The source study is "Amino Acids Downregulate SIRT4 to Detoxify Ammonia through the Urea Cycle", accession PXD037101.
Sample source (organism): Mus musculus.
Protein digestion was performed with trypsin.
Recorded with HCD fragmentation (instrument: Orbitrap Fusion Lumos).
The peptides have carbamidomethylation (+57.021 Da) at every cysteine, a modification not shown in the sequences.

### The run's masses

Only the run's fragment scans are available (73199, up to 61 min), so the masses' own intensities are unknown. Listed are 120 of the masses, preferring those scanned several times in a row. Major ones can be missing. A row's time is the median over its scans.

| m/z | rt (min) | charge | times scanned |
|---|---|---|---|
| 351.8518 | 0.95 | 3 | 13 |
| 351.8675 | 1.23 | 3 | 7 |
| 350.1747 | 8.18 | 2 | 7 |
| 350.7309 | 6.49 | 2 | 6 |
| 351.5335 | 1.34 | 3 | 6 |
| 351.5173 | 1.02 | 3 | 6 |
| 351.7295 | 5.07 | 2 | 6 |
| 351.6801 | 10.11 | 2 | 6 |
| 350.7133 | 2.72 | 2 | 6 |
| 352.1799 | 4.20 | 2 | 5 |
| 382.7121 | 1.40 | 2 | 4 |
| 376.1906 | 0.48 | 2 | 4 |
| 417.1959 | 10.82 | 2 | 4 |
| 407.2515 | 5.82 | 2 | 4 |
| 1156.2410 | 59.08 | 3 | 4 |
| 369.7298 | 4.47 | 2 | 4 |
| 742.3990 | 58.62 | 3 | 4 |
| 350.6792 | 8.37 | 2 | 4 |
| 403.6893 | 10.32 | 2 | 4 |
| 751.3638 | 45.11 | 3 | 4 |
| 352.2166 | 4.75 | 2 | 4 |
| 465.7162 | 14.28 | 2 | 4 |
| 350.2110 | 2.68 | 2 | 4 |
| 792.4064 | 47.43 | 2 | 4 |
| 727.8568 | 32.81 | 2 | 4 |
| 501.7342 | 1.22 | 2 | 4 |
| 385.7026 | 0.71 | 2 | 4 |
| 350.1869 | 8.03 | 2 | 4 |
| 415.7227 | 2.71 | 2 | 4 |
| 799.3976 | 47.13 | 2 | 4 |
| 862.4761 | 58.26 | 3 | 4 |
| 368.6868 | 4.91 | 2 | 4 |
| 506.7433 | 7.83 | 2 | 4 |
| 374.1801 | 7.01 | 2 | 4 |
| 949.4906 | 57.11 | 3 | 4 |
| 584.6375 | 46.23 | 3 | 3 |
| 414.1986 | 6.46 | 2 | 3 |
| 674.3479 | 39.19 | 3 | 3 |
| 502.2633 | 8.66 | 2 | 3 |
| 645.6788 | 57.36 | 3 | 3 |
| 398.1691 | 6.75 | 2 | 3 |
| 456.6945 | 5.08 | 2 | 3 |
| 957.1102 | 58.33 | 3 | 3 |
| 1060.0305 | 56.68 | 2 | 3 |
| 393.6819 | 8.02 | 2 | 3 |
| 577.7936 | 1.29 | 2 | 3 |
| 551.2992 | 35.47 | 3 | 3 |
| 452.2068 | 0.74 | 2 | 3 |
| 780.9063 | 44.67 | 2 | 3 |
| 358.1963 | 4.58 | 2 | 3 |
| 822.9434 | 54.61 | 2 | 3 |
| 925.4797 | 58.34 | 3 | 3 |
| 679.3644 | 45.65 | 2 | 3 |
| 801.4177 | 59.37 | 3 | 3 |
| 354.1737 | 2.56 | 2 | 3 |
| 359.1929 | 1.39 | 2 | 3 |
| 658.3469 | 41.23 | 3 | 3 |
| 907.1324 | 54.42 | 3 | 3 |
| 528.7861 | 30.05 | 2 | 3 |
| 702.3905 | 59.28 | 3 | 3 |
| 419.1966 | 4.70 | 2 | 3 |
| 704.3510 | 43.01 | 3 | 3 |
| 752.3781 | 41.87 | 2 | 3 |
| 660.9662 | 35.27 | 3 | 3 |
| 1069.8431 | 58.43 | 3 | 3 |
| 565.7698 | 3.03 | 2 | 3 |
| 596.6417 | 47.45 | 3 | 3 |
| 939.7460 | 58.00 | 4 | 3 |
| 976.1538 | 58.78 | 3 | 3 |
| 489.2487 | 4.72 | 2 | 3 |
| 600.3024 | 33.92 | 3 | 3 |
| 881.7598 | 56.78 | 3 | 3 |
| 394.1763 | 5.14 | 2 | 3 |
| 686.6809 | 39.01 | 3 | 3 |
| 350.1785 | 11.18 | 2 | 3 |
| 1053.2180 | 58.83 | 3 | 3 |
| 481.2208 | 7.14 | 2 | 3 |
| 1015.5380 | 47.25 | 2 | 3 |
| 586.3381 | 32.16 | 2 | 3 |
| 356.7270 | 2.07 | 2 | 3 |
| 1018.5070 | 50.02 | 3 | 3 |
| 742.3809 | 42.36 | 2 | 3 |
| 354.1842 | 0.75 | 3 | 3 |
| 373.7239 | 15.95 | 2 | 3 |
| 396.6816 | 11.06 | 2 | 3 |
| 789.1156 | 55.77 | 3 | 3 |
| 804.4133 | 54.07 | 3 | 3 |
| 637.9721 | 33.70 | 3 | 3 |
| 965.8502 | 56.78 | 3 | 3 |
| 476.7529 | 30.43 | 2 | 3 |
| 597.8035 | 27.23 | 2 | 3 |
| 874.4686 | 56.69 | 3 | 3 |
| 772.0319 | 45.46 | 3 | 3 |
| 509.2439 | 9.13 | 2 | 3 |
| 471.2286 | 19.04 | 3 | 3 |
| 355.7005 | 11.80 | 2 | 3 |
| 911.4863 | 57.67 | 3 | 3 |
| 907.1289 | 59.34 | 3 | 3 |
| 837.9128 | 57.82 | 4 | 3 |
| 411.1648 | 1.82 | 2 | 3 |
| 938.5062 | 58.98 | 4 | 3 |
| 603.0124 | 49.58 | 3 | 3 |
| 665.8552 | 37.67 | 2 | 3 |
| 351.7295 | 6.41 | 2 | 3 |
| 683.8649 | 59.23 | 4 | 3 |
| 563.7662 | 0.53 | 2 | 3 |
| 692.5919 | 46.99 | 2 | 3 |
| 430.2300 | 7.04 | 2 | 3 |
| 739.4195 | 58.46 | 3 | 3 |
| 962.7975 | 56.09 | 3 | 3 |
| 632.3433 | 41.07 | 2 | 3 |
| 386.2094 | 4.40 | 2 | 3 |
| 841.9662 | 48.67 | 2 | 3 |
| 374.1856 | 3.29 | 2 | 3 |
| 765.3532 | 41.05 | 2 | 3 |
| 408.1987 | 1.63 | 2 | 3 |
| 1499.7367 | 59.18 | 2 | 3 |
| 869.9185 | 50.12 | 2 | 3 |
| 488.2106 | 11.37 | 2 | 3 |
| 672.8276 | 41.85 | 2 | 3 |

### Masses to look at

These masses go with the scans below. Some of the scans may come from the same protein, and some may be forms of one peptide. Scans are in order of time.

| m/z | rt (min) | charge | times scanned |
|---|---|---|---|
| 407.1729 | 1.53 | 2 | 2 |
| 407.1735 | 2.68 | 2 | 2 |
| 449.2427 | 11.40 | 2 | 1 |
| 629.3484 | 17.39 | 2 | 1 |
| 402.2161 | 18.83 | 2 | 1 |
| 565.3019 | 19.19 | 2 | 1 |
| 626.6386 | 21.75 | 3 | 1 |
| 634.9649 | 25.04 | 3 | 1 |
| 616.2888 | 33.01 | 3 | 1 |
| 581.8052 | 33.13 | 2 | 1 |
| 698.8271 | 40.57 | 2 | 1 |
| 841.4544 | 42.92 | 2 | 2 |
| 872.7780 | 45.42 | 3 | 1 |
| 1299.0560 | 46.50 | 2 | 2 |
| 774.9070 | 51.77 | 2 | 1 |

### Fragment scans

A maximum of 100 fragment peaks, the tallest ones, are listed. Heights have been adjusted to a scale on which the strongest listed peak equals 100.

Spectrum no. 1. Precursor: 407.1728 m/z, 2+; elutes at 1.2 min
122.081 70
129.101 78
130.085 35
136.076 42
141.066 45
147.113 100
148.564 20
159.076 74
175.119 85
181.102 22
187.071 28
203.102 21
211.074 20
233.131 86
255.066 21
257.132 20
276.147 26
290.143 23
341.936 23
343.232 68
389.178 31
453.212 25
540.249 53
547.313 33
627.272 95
Candidates:
- GESSYDR (confidence 0.99)
Labelled peaks: 136.076 Y immonium, 159.076 a2, 175.119 y1, 187.071 b2, 290.143 y2, 453.212 y3, 540.249 y4, 627.272 y5

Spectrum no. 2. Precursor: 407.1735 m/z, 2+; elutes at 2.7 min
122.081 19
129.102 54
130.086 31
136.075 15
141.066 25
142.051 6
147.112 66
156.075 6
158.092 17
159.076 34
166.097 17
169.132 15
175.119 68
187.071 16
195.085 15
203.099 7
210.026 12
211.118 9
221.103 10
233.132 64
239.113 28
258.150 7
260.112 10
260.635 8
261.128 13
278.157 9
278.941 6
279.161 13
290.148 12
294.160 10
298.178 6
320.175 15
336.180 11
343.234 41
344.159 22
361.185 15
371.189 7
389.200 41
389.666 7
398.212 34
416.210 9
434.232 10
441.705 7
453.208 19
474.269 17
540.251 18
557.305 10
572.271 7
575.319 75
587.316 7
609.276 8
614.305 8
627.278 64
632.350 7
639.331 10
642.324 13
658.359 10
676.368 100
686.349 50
Same precursor as scan 1, but 2 min later. Recurring here: scan 1's b2, y1, y2, y3, y4 and y5.
Candidates:
- GESSYDR (confidence 0.98)
Labelled peaks: 136.075 Y immonium, 158.092 y1-NH3, 159.076 a2, 175.119 y1, 187.071 b2, 290.148 y2, 453.208 y3, 540.251 y4, 627.278 y5
Probably mixed in: HTTLGER (2+, m/z 407.21): 239.113 b2, 361.185 y3, 474.269 y4, 575.319 y5, 676.368 y6

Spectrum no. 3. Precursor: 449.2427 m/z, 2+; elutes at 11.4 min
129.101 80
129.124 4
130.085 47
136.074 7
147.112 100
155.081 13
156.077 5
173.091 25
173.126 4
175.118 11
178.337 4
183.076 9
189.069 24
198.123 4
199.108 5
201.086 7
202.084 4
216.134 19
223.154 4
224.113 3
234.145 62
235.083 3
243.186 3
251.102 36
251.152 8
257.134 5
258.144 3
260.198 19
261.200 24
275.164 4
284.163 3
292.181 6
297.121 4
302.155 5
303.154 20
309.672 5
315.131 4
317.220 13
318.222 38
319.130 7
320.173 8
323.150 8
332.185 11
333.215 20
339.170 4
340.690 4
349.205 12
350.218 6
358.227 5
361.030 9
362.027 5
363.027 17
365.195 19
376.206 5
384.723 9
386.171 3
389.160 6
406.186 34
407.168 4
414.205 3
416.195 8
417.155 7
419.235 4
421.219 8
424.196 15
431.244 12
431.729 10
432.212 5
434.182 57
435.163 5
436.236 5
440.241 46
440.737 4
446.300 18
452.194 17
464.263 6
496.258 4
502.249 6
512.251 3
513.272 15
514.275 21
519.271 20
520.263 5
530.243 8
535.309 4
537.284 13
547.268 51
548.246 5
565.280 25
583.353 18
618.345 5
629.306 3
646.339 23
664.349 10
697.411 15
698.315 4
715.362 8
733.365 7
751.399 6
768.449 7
Candidates:
- EANHLVSK (confidence 0.99)
Labelled peaks: 129.101 y1-H2O, 130.085 y1-NH3, 147.112 y1, 173.091 a2, 183.076 b2-H2O, 201.086 b2, 216.134 y2-H2O, 223.154 int(HL-CO), 234.145 y2, 251.152 int(HL), 292.181 y5^2+, 297.121 b3-H2O, 315.131 b3, 323.150 int(ANH), 333.215 y3, 340.690 y6-NH3^2+, 349.205 y6^2+, 350.218 int(HLV), 365.195 int(NHL), 376.206 y7-NH3^2+, 384.723 y7^2+, 424.196 a4, 434.182 b4-H2O, 435.163 b4-NH3, 440.241 precursor-H2O^2+, 440.737 precursor-NH3^2+, 446.300 y4, 452.194 b4, 464.263 int(NHLV), 537.284 a5, 547.268 b5-H2O, 548.246 b5-NH3, 565.280 b5, 583.353 y5, 646.339 b6-H2O, 664.349 b6, 697.411 y6, 733.365 b7-H2O, 751.399 y7-NH3, 768.449 y7

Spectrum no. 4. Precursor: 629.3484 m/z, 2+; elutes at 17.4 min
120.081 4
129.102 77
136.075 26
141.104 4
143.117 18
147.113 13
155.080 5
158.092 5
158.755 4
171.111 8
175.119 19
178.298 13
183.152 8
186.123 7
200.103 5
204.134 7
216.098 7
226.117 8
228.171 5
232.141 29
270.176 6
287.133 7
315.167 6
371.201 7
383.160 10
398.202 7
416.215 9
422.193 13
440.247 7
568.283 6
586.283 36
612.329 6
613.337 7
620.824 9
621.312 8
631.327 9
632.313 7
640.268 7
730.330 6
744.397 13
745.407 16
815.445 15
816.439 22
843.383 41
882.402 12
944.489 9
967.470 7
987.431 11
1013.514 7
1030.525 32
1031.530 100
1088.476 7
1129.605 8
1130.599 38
Candidates:
- KVSQALEQQAR (confidence 0.99)
Labelled peaks: 158.092 y1-NH3, 175.119 y1, 228.171 b2, 620.824 precursor-NH3^2+, 631.327 y5, 744.397 y6, 815.445 y7, 1013.514 y9-NH3, 1030.525 y9, 1129.605 y10

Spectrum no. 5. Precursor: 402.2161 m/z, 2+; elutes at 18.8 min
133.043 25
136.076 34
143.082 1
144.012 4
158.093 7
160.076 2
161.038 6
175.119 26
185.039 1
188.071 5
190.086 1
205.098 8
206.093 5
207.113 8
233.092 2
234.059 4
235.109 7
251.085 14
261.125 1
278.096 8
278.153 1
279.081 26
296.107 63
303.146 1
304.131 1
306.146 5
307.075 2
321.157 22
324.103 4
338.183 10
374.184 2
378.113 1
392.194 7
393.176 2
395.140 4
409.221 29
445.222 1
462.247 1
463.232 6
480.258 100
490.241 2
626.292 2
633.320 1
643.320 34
Candidates:
- VALEESR (confidence 0.90)
Labelled peaks: 158.093 y1-NH3, 175.119 y1, 633.320 y5

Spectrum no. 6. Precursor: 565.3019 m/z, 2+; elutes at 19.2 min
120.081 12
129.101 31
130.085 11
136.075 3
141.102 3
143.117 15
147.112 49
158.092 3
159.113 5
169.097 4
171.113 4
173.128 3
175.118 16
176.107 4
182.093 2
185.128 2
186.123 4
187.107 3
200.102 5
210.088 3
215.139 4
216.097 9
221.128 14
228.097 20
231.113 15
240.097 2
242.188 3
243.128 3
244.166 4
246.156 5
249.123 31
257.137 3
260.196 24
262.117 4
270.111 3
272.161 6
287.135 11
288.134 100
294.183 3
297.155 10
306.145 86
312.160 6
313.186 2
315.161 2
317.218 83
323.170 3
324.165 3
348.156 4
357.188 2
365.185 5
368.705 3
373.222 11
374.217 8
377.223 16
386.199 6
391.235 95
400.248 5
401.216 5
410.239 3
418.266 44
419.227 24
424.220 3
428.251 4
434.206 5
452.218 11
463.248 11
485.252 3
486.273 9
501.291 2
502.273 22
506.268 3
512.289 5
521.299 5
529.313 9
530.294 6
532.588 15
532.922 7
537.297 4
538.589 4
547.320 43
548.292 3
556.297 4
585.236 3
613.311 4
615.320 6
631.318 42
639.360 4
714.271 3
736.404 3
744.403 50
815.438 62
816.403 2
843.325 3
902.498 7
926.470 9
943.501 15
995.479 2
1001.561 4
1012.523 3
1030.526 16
Against scan 4, the neutral mass is about 128.09 Da lighter. The peaks in common include scan 4's y1, y5, y6, y7 and y9.
Candidates:
- VSQALEQQAR (confidence 0.99)
Labelled peaks: 158.092 y1-NH3, 159.113 a2, 169.097 b2-H2O, 175.118 y1, 187.107 b2, 246.156 y2, 287.135 int(SQA), 297.155 b3-H2O, 313.186 int(QAL), 315.161 b3, 357.188 y3-NH3, 374.217 y3, 386.199 b4, 463.248 y8-H2O^2+, 485.252 y4-NH3, 502.273 y4, 556.297 precursor-H2O^2+, 613.311 y5-H2O, 631.318 y5, 744.403 y6, 815.438 y7, 926.470 y8-NH3, 943.501 y8, 1012.523 y9-H2O, 1030.526 y9

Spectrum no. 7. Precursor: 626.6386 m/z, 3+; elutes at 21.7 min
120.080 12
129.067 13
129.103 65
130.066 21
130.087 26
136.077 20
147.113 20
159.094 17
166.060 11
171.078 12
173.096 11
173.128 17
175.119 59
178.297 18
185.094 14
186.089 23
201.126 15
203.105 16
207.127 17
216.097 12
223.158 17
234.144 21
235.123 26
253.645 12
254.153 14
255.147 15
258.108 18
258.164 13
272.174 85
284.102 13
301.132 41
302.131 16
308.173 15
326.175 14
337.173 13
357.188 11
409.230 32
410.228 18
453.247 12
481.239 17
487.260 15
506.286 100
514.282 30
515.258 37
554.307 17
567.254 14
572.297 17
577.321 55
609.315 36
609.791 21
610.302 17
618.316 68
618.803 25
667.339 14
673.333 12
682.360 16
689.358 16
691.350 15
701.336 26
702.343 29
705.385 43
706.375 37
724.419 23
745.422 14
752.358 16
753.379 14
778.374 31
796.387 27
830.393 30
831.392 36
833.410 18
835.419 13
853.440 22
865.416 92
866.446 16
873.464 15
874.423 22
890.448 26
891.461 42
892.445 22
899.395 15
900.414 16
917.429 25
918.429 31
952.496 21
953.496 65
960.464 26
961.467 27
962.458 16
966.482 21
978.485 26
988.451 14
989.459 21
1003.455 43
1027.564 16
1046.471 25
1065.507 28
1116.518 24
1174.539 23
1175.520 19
Candidates:
- TRQEWESAGQQAPHPR (confidence 0.99)
Labelled peaks: 159.094 W immonium, 175.119 y1, 185.094 b3-NH3^2+, 216.097 int(SAG), 253.645 y4^2+, 255.147 y2-NH3, 272.174 y2, 409.230 y3, 487.260 a4, 506.286 y4, 515.258 b4, 577.321 y5, 673.333 y12-H2O^2+, 701.336 b5, 705.385 y6, 830.393 b6, 890.448 y8, 899.395 b7-H2O, 917.429 b7, 988.451 b8

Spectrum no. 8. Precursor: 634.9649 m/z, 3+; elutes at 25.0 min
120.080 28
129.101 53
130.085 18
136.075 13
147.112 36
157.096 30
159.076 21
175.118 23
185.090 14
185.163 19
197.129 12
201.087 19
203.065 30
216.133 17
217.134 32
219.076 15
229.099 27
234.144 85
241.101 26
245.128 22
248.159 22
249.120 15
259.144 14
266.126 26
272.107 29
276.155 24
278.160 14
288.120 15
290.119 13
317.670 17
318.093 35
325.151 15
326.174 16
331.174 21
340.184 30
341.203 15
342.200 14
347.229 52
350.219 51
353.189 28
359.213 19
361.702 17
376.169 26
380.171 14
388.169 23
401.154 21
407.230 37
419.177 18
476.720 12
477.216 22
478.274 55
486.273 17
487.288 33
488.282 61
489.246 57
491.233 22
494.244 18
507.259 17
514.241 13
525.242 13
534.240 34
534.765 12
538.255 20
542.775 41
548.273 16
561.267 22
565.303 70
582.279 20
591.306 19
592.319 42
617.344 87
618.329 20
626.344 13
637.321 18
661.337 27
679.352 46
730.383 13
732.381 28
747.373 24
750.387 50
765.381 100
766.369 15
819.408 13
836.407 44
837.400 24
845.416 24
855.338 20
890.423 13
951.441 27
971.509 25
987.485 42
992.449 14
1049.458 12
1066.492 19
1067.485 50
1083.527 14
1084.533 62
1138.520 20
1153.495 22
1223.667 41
Candidates:
- LVHQNSASDDAEASMISK (confidence 0.99)
Labelled peaks: 129.101 y1-H2O, 130.085 y1-NH3, 147.112 y1, 185.163 a2, 216.133 y2-H2O, 234.144 y2, 272.107 int(ASM-H2O), 288.120 int(EAS), 290.119 int(ASM), 318.093 int(SDD), 331.174 b6-H2O^2+, 340.184 b6^2+, 347.229 y3, 350.219 b3, 476.720 b9^2+, 478.274 b4, 525.242 b10-H2O^2+, 534.240 b10^2+, 548.273 y5-NH3, 565.303 y5, 592.319 b5, 618.329 y6-H2O, 661.337 b6-H2O, 679.352 b6, 732.381 b7-H2O, 747.373 y7-H2O, 750.387 b7, 765.381 y7, 819.408 b8-H2O, 836.407 y8, 951.441 y9, 1049.458 b10-H2O, 1066.492 y10, 1067.485 b10, 1138.520 b11, 1153.495 y11

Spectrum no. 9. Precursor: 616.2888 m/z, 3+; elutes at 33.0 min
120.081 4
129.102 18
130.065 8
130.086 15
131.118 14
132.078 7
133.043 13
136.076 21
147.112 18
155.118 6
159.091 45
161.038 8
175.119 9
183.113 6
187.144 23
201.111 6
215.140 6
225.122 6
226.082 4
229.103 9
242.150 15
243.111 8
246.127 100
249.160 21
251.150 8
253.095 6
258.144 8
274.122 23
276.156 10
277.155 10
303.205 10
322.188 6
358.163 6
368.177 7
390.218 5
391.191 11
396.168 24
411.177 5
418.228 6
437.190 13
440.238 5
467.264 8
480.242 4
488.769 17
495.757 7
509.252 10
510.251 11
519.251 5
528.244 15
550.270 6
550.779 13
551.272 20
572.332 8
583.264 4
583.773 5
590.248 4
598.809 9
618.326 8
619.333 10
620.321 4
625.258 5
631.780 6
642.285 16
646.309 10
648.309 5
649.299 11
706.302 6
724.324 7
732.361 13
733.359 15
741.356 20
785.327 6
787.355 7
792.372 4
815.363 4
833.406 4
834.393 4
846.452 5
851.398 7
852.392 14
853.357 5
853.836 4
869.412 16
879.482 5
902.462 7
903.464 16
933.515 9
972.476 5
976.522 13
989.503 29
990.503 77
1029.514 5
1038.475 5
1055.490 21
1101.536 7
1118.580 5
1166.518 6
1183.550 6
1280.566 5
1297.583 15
Candidates:
- CIYINQWQVNHDEK (confidence 0.99)
Labelled peaks: 129.102 y1-H2O, 130.086 y1-NH3, 133.043 a1, 136.076 Y immonium, 147.112 y1, 159.091 W immonium, 243.111 int(NQ), 246.127 a2, 249.160 int(IY-CO), 253.095 int(HD), 258.144 y2-H2O, 274.122 b2, 276.156 y2, 277.155 int(IY), 437.190 b3, 528.244 y4, 550.270 b4, 625.258 y5-NH3, 642.285 y5, 646.309 b5-H2O, 649.299 y10^2+, 724.324 y6-NH3, 741.356 y6, 792.372 b6, 851.398 y7-H2O, 852.392 y7-NH3, 869.412 y7, 1038.475 y8-NH3, 1055.490 y8, 1166.518 y9-NH3, 1183.550 y9, 1280.566 y10-NH3, 1297.583 y10
Probably mixed in: LQSGICHLFR (2+, m/z 615.82): 175.119 y1, 242.150 b2, 322.188 y2, 572.332 y4, 732.361 y5, 902.462 y7, 989.503 y8

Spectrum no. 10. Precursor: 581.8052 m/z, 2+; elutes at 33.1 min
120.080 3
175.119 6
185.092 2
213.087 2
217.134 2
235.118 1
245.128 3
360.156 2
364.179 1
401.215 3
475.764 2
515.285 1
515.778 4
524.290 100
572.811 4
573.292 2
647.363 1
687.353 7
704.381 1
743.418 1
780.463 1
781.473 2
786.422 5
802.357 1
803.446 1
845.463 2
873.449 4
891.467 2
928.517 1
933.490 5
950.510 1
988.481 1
Candidates:
- DPFVFRPER (confidence 0.99)
Labelled peaks: 120.080 F immonium, 175.119 y1, 185.092 a2, 213.087 b2, 217.134 int(PF-CO), 245.128 int(PF), 360.156 b3, 401.215 y3, 475.764 y7^2+, 515.285 y8-H2O^2+, 515.778 y8-NH3^2+, 524.290 y8^2+, 573.292 precursor-NH3^2+, 647.363 int(PFVFR), 687.353 y5-NH3, 704.381 y5, 786.422 y6-NH3, 803.446 y6, 933.490 y7-NH3, 950.510 y7, 988.481 b8

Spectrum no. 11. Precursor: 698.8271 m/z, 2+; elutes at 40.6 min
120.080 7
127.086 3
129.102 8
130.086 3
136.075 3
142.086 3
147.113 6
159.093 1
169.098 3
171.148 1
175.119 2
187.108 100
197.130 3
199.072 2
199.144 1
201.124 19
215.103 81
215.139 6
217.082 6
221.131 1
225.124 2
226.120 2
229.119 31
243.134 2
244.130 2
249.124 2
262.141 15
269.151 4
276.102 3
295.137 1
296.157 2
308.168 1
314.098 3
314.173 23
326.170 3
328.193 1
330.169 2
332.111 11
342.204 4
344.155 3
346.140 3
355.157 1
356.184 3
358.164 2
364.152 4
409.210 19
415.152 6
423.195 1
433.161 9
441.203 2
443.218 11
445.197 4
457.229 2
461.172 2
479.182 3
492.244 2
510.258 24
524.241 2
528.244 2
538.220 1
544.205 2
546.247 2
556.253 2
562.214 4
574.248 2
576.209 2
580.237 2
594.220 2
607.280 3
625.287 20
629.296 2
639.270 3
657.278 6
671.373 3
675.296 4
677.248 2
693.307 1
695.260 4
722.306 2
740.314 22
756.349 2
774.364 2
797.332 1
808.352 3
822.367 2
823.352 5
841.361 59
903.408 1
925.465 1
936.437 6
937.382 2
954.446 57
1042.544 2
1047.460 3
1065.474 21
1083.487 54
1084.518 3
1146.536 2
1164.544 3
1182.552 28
Candidates:
- DVVELTDDTFDK (confidence 0.99)
Labelled peaks: 120.080 F immonium, 129.102 y1-H2O, 130.086 y1-NH3, 147.113 y1, 187.108 a2, 197.130 int(LT-H2O), 199.072 int(TD-H2O), 199.144 int(VV), 201.124 int(VE-CO), 215.103 b2, 215.139 int(LT), 217.082 int(TD), 221.131 int(TF-CO), 225.124 int(EL-H2O), 229.119 int(VE), 243.134 int(EL), 244.130 y2-H2O, 249.124 int(TF), 262.141 y2, 314.098 int(TDD-H2O), 314.173 b3, 330.169 int(LTD), 332.111 int(TDD), 342.204 int(VEL), 346.140 int(DTF-H2O), 364.152 int(DTF), 409.210 y3, 433.161 int(TDDT), 443.218 b4, 445.197 int(LTDD), 479.182 int(DDTF), 492.244 y4-H2O, 510.258 y4, 607.280 y5-H2O, 625.287 y5, 722.306 y6-H2O, 740.314 y6, 823.352 y7-H2O, 841.361 y7, 936.437 y8-H2O, 954.446 y8, 1065.474 y9-H2O, 1083.487 y9, 1164.544 y10-H2O, 1182.552 y10

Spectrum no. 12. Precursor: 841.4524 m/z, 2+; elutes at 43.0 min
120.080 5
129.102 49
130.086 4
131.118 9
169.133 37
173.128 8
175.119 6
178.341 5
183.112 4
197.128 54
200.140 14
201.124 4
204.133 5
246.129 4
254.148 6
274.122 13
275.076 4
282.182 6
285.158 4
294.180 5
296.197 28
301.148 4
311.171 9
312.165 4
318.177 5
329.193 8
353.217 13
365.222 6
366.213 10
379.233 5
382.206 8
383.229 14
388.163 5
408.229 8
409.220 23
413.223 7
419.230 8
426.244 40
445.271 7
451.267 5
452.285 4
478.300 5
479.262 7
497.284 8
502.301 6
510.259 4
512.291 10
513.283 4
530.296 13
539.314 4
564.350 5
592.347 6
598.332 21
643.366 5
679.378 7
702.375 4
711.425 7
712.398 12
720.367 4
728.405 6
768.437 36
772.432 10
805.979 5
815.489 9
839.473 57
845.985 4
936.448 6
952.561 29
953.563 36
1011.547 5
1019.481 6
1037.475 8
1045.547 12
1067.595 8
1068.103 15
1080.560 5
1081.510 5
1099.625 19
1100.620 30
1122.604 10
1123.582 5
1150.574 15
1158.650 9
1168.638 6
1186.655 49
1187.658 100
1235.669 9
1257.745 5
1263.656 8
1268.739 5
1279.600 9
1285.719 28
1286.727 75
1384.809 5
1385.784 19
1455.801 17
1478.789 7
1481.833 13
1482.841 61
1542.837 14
Candidates:
- GRPDLYSFTLITNGK (confidence 0.85)
Labelled peaks: 120.080 F immonium, 129.102 y1-H2O, 130.086 y1-NH3, 204.133 y2, 301.148 y3-NH3, 318.177 y3, 419.230 y4, 510.259 b9-H2O^2+, 936.448 b8, 1019.481 b9-H2O, 1150.574 b10, 1235.669 a11, 1263.656 b11, 1478.789 b13

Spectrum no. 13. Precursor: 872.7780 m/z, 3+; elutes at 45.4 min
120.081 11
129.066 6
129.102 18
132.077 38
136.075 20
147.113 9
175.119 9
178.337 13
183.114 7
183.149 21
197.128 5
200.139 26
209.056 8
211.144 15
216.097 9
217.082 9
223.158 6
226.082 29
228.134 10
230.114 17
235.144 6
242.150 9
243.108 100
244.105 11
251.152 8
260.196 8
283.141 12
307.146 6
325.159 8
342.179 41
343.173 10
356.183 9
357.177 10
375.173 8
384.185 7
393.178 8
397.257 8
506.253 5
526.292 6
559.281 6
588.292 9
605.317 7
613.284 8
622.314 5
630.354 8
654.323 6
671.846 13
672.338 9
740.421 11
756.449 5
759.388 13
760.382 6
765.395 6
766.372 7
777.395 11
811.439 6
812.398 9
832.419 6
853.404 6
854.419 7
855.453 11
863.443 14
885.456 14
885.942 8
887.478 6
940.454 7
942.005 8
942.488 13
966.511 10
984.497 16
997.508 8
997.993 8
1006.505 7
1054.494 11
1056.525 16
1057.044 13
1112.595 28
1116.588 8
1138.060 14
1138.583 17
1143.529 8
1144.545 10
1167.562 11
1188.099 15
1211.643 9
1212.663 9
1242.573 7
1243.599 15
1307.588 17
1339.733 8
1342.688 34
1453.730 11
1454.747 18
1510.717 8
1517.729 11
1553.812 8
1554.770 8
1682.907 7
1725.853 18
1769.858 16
Candidates:
- NQVYTQLSEVDQVKEDLTEHIK (confidence 0.99)
Labelled peaks: 129.102 y1-H2O, 136.075 Y immonium, 147.113 y1, 226.082 b2-NH3, 243.108 b2, 260.196 y2, 342.179 b3, 393.178 int(YTQ), 397.257 y3, 526.292 y4, 740.421 y6, 855.453 y7, 885.456 y15^2+, 942.005 y16^2+, 984.497 y8, 997.508 y17-NH3^2+, 1056.525 y18^2+, 1112.595 y9, 1138.060 y19^2+, 1144.545 b10-H2O, 1211.643 y10, 1339.733 y11, 1454.747 y12, 1553.812 y13, 1769.858 y15

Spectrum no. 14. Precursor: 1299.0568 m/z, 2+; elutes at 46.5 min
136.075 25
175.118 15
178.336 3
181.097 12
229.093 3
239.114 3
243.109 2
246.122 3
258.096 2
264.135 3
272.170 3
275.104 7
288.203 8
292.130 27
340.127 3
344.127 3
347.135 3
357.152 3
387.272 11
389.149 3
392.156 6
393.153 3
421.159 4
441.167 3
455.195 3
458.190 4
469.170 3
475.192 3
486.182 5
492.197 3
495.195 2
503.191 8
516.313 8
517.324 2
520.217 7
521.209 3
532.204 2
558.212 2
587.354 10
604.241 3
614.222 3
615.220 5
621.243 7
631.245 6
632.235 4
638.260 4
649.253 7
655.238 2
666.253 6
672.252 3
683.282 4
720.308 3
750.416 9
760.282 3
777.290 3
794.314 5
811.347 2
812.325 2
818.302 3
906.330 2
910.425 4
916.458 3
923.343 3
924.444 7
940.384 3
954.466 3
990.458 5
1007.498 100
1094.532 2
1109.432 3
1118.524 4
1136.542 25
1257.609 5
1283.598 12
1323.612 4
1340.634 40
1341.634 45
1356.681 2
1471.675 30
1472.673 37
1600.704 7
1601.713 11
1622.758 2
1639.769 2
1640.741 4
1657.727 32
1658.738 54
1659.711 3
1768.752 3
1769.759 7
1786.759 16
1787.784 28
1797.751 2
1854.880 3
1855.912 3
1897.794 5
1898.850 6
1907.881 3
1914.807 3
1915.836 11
Candidates:
- YQYGGNQEGEMGFEPCYAEVLR (confidence 0.99)
Labelled peaks: 136.075 Y immonium, 175.118 y1, 229.093 int(GGN), 243.109 int(NQ), 264.135 a2, 275.104 b2-NH3, 288.203 y2, 292.130 b2, 357.152 int(GGNQ), 387.272 y3, 392.156 int(YGGN), 455.195 b3, 495.195 b4-NH3, 516.313 y4, 587.354 y5, 666.253 b6-NH3, 683.282 b6, 720.308 int(PCYAEV), 750.416 y6, 794.314 b7-NH3, 811.347 b7, 923.343 b8-NH3, 940.384 b8, 990.458 y8-NH3, 1007.498 y8, 1109.432 b10-NH3, 1118.524 y9-H2O, 1136.542 y9, 1283.598 y10, 1323.612 y11-NH3, 1340.634 y11, 1341.634 y11 isotope, 1471.675 y12, 1472.673 y12 isotope, 1600.704 y13, 1601.713 y13 isotope, 1657.727 y14, 1658.738 y14 isotope, 1768.752 y15-H2O, 1769.759 y15-NH3, 1786.759 y15, 1897.794 y16-NH3, 1914.807 y16

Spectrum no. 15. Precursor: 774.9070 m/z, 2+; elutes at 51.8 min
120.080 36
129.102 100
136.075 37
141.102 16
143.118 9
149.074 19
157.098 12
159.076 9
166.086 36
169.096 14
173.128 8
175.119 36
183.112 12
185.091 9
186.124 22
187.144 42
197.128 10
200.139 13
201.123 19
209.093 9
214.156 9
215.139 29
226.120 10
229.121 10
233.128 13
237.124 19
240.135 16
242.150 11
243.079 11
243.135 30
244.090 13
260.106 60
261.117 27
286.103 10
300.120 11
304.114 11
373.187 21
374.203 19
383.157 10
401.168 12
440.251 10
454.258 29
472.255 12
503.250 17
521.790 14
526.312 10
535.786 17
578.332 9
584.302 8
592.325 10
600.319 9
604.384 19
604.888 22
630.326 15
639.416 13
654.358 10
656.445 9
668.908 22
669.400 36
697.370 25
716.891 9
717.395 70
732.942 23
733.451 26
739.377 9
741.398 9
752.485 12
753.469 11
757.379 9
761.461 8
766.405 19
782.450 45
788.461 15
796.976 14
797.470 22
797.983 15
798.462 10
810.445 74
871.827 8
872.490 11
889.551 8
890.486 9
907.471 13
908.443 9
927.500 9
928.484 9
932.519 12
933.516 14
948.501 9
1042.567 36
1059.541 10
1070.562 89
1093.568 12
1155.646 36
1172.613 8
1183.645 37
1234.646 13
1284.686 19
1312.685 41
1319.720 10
Candidates:
- LSDRPQLPYLEAF (confidence 0.99)
Labelled peaks: 120.080 F immonium, 136.075 Y immonium, 166.086 y1, 173.128 a2, 183.112 b2-H2O, 201.123 b2, 237.124 y2, 454.258 b8^2+, 472.255 b4, 503.250 int(PYLE), 535.786 b9^2+, 592.325 b10^2+, 697.370 b6, 739.377 y6, 766.405 precursor-NH3^2+, 782.450 a7, 810.445 b7, 890.486 b8-NH3, 1042.567 a9, 1059.541 y9-H2O, 1070.562 b9, 1155.646 a10, 1183.645 b10, 1284.686 a11, 1312.685 b11

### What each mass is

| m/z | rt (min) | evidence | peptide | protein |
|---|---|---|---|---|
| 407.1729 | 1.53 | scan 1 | GESSYDR | Mia2 |
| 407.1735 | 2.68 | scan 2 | GESSYDR | Mia2 |
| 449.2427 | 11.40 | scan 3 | EANHLVSK | Cyp1a2 |
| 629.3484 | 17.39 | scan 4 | KVSQALEQQAR | Bst2 |
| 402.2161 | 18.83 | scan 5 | VALEESR | Mia2 |
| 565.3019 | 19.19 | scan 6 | VSQALEQQAR | Bst2 |
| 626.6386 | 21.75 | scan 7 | TRQEWESAGQQAPHPR | Dbnl |
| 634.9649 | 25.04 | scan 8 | LVHQNSASDDAEASMISK | Cul1 |
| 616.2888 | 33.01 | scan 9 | CIYINQWQVNHDEK | Cyp1a2 |
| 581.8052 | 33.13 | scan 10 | DPFVFRPER | Cyp1a2 |
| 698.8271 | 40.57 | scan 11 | DVVELTDDTFDK | Pdia6 |
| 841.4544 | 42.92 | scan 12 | GRPDLYSFTLITNGK | Cyp1a2 (or a close relative) |
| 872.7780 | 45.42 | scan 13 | NQVYTQLSEVDQVKEDLTEHIK | Mia2 |
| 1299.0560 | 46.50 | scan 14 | YQYGGNQEGEMGFEPCYAEVLR | Entpd5 |
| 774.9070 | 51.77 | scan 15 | LSDRPQLPYLEAF | Cyp1a2 (or a close relative) |

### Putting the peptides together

- Scans 1, 2, 5 and 13: 3 peptides of Melanoma inhibitory activity protein 2 (Mia2, Q91ZV0). These scans cover residues 841-847, 929-950 and 1170-1176 of its 1396 residues.
- Scans 3, 9, 10, 12 and 15: 5 peptides of Cytochrome P450 1A2 (Cyp1a2, P00186). These scans cover residues 106-120, 167-174, 357-369, 404-417 and 421-429 of its 513 residues. 2 of the peptides could also come from a close relative.
- Scans 4 and 6: 2 peptides of Bone marrow stromal antigen 2 (Bst2, Q8R2Q8). These scans cover residues 110-120 of its 172 residues.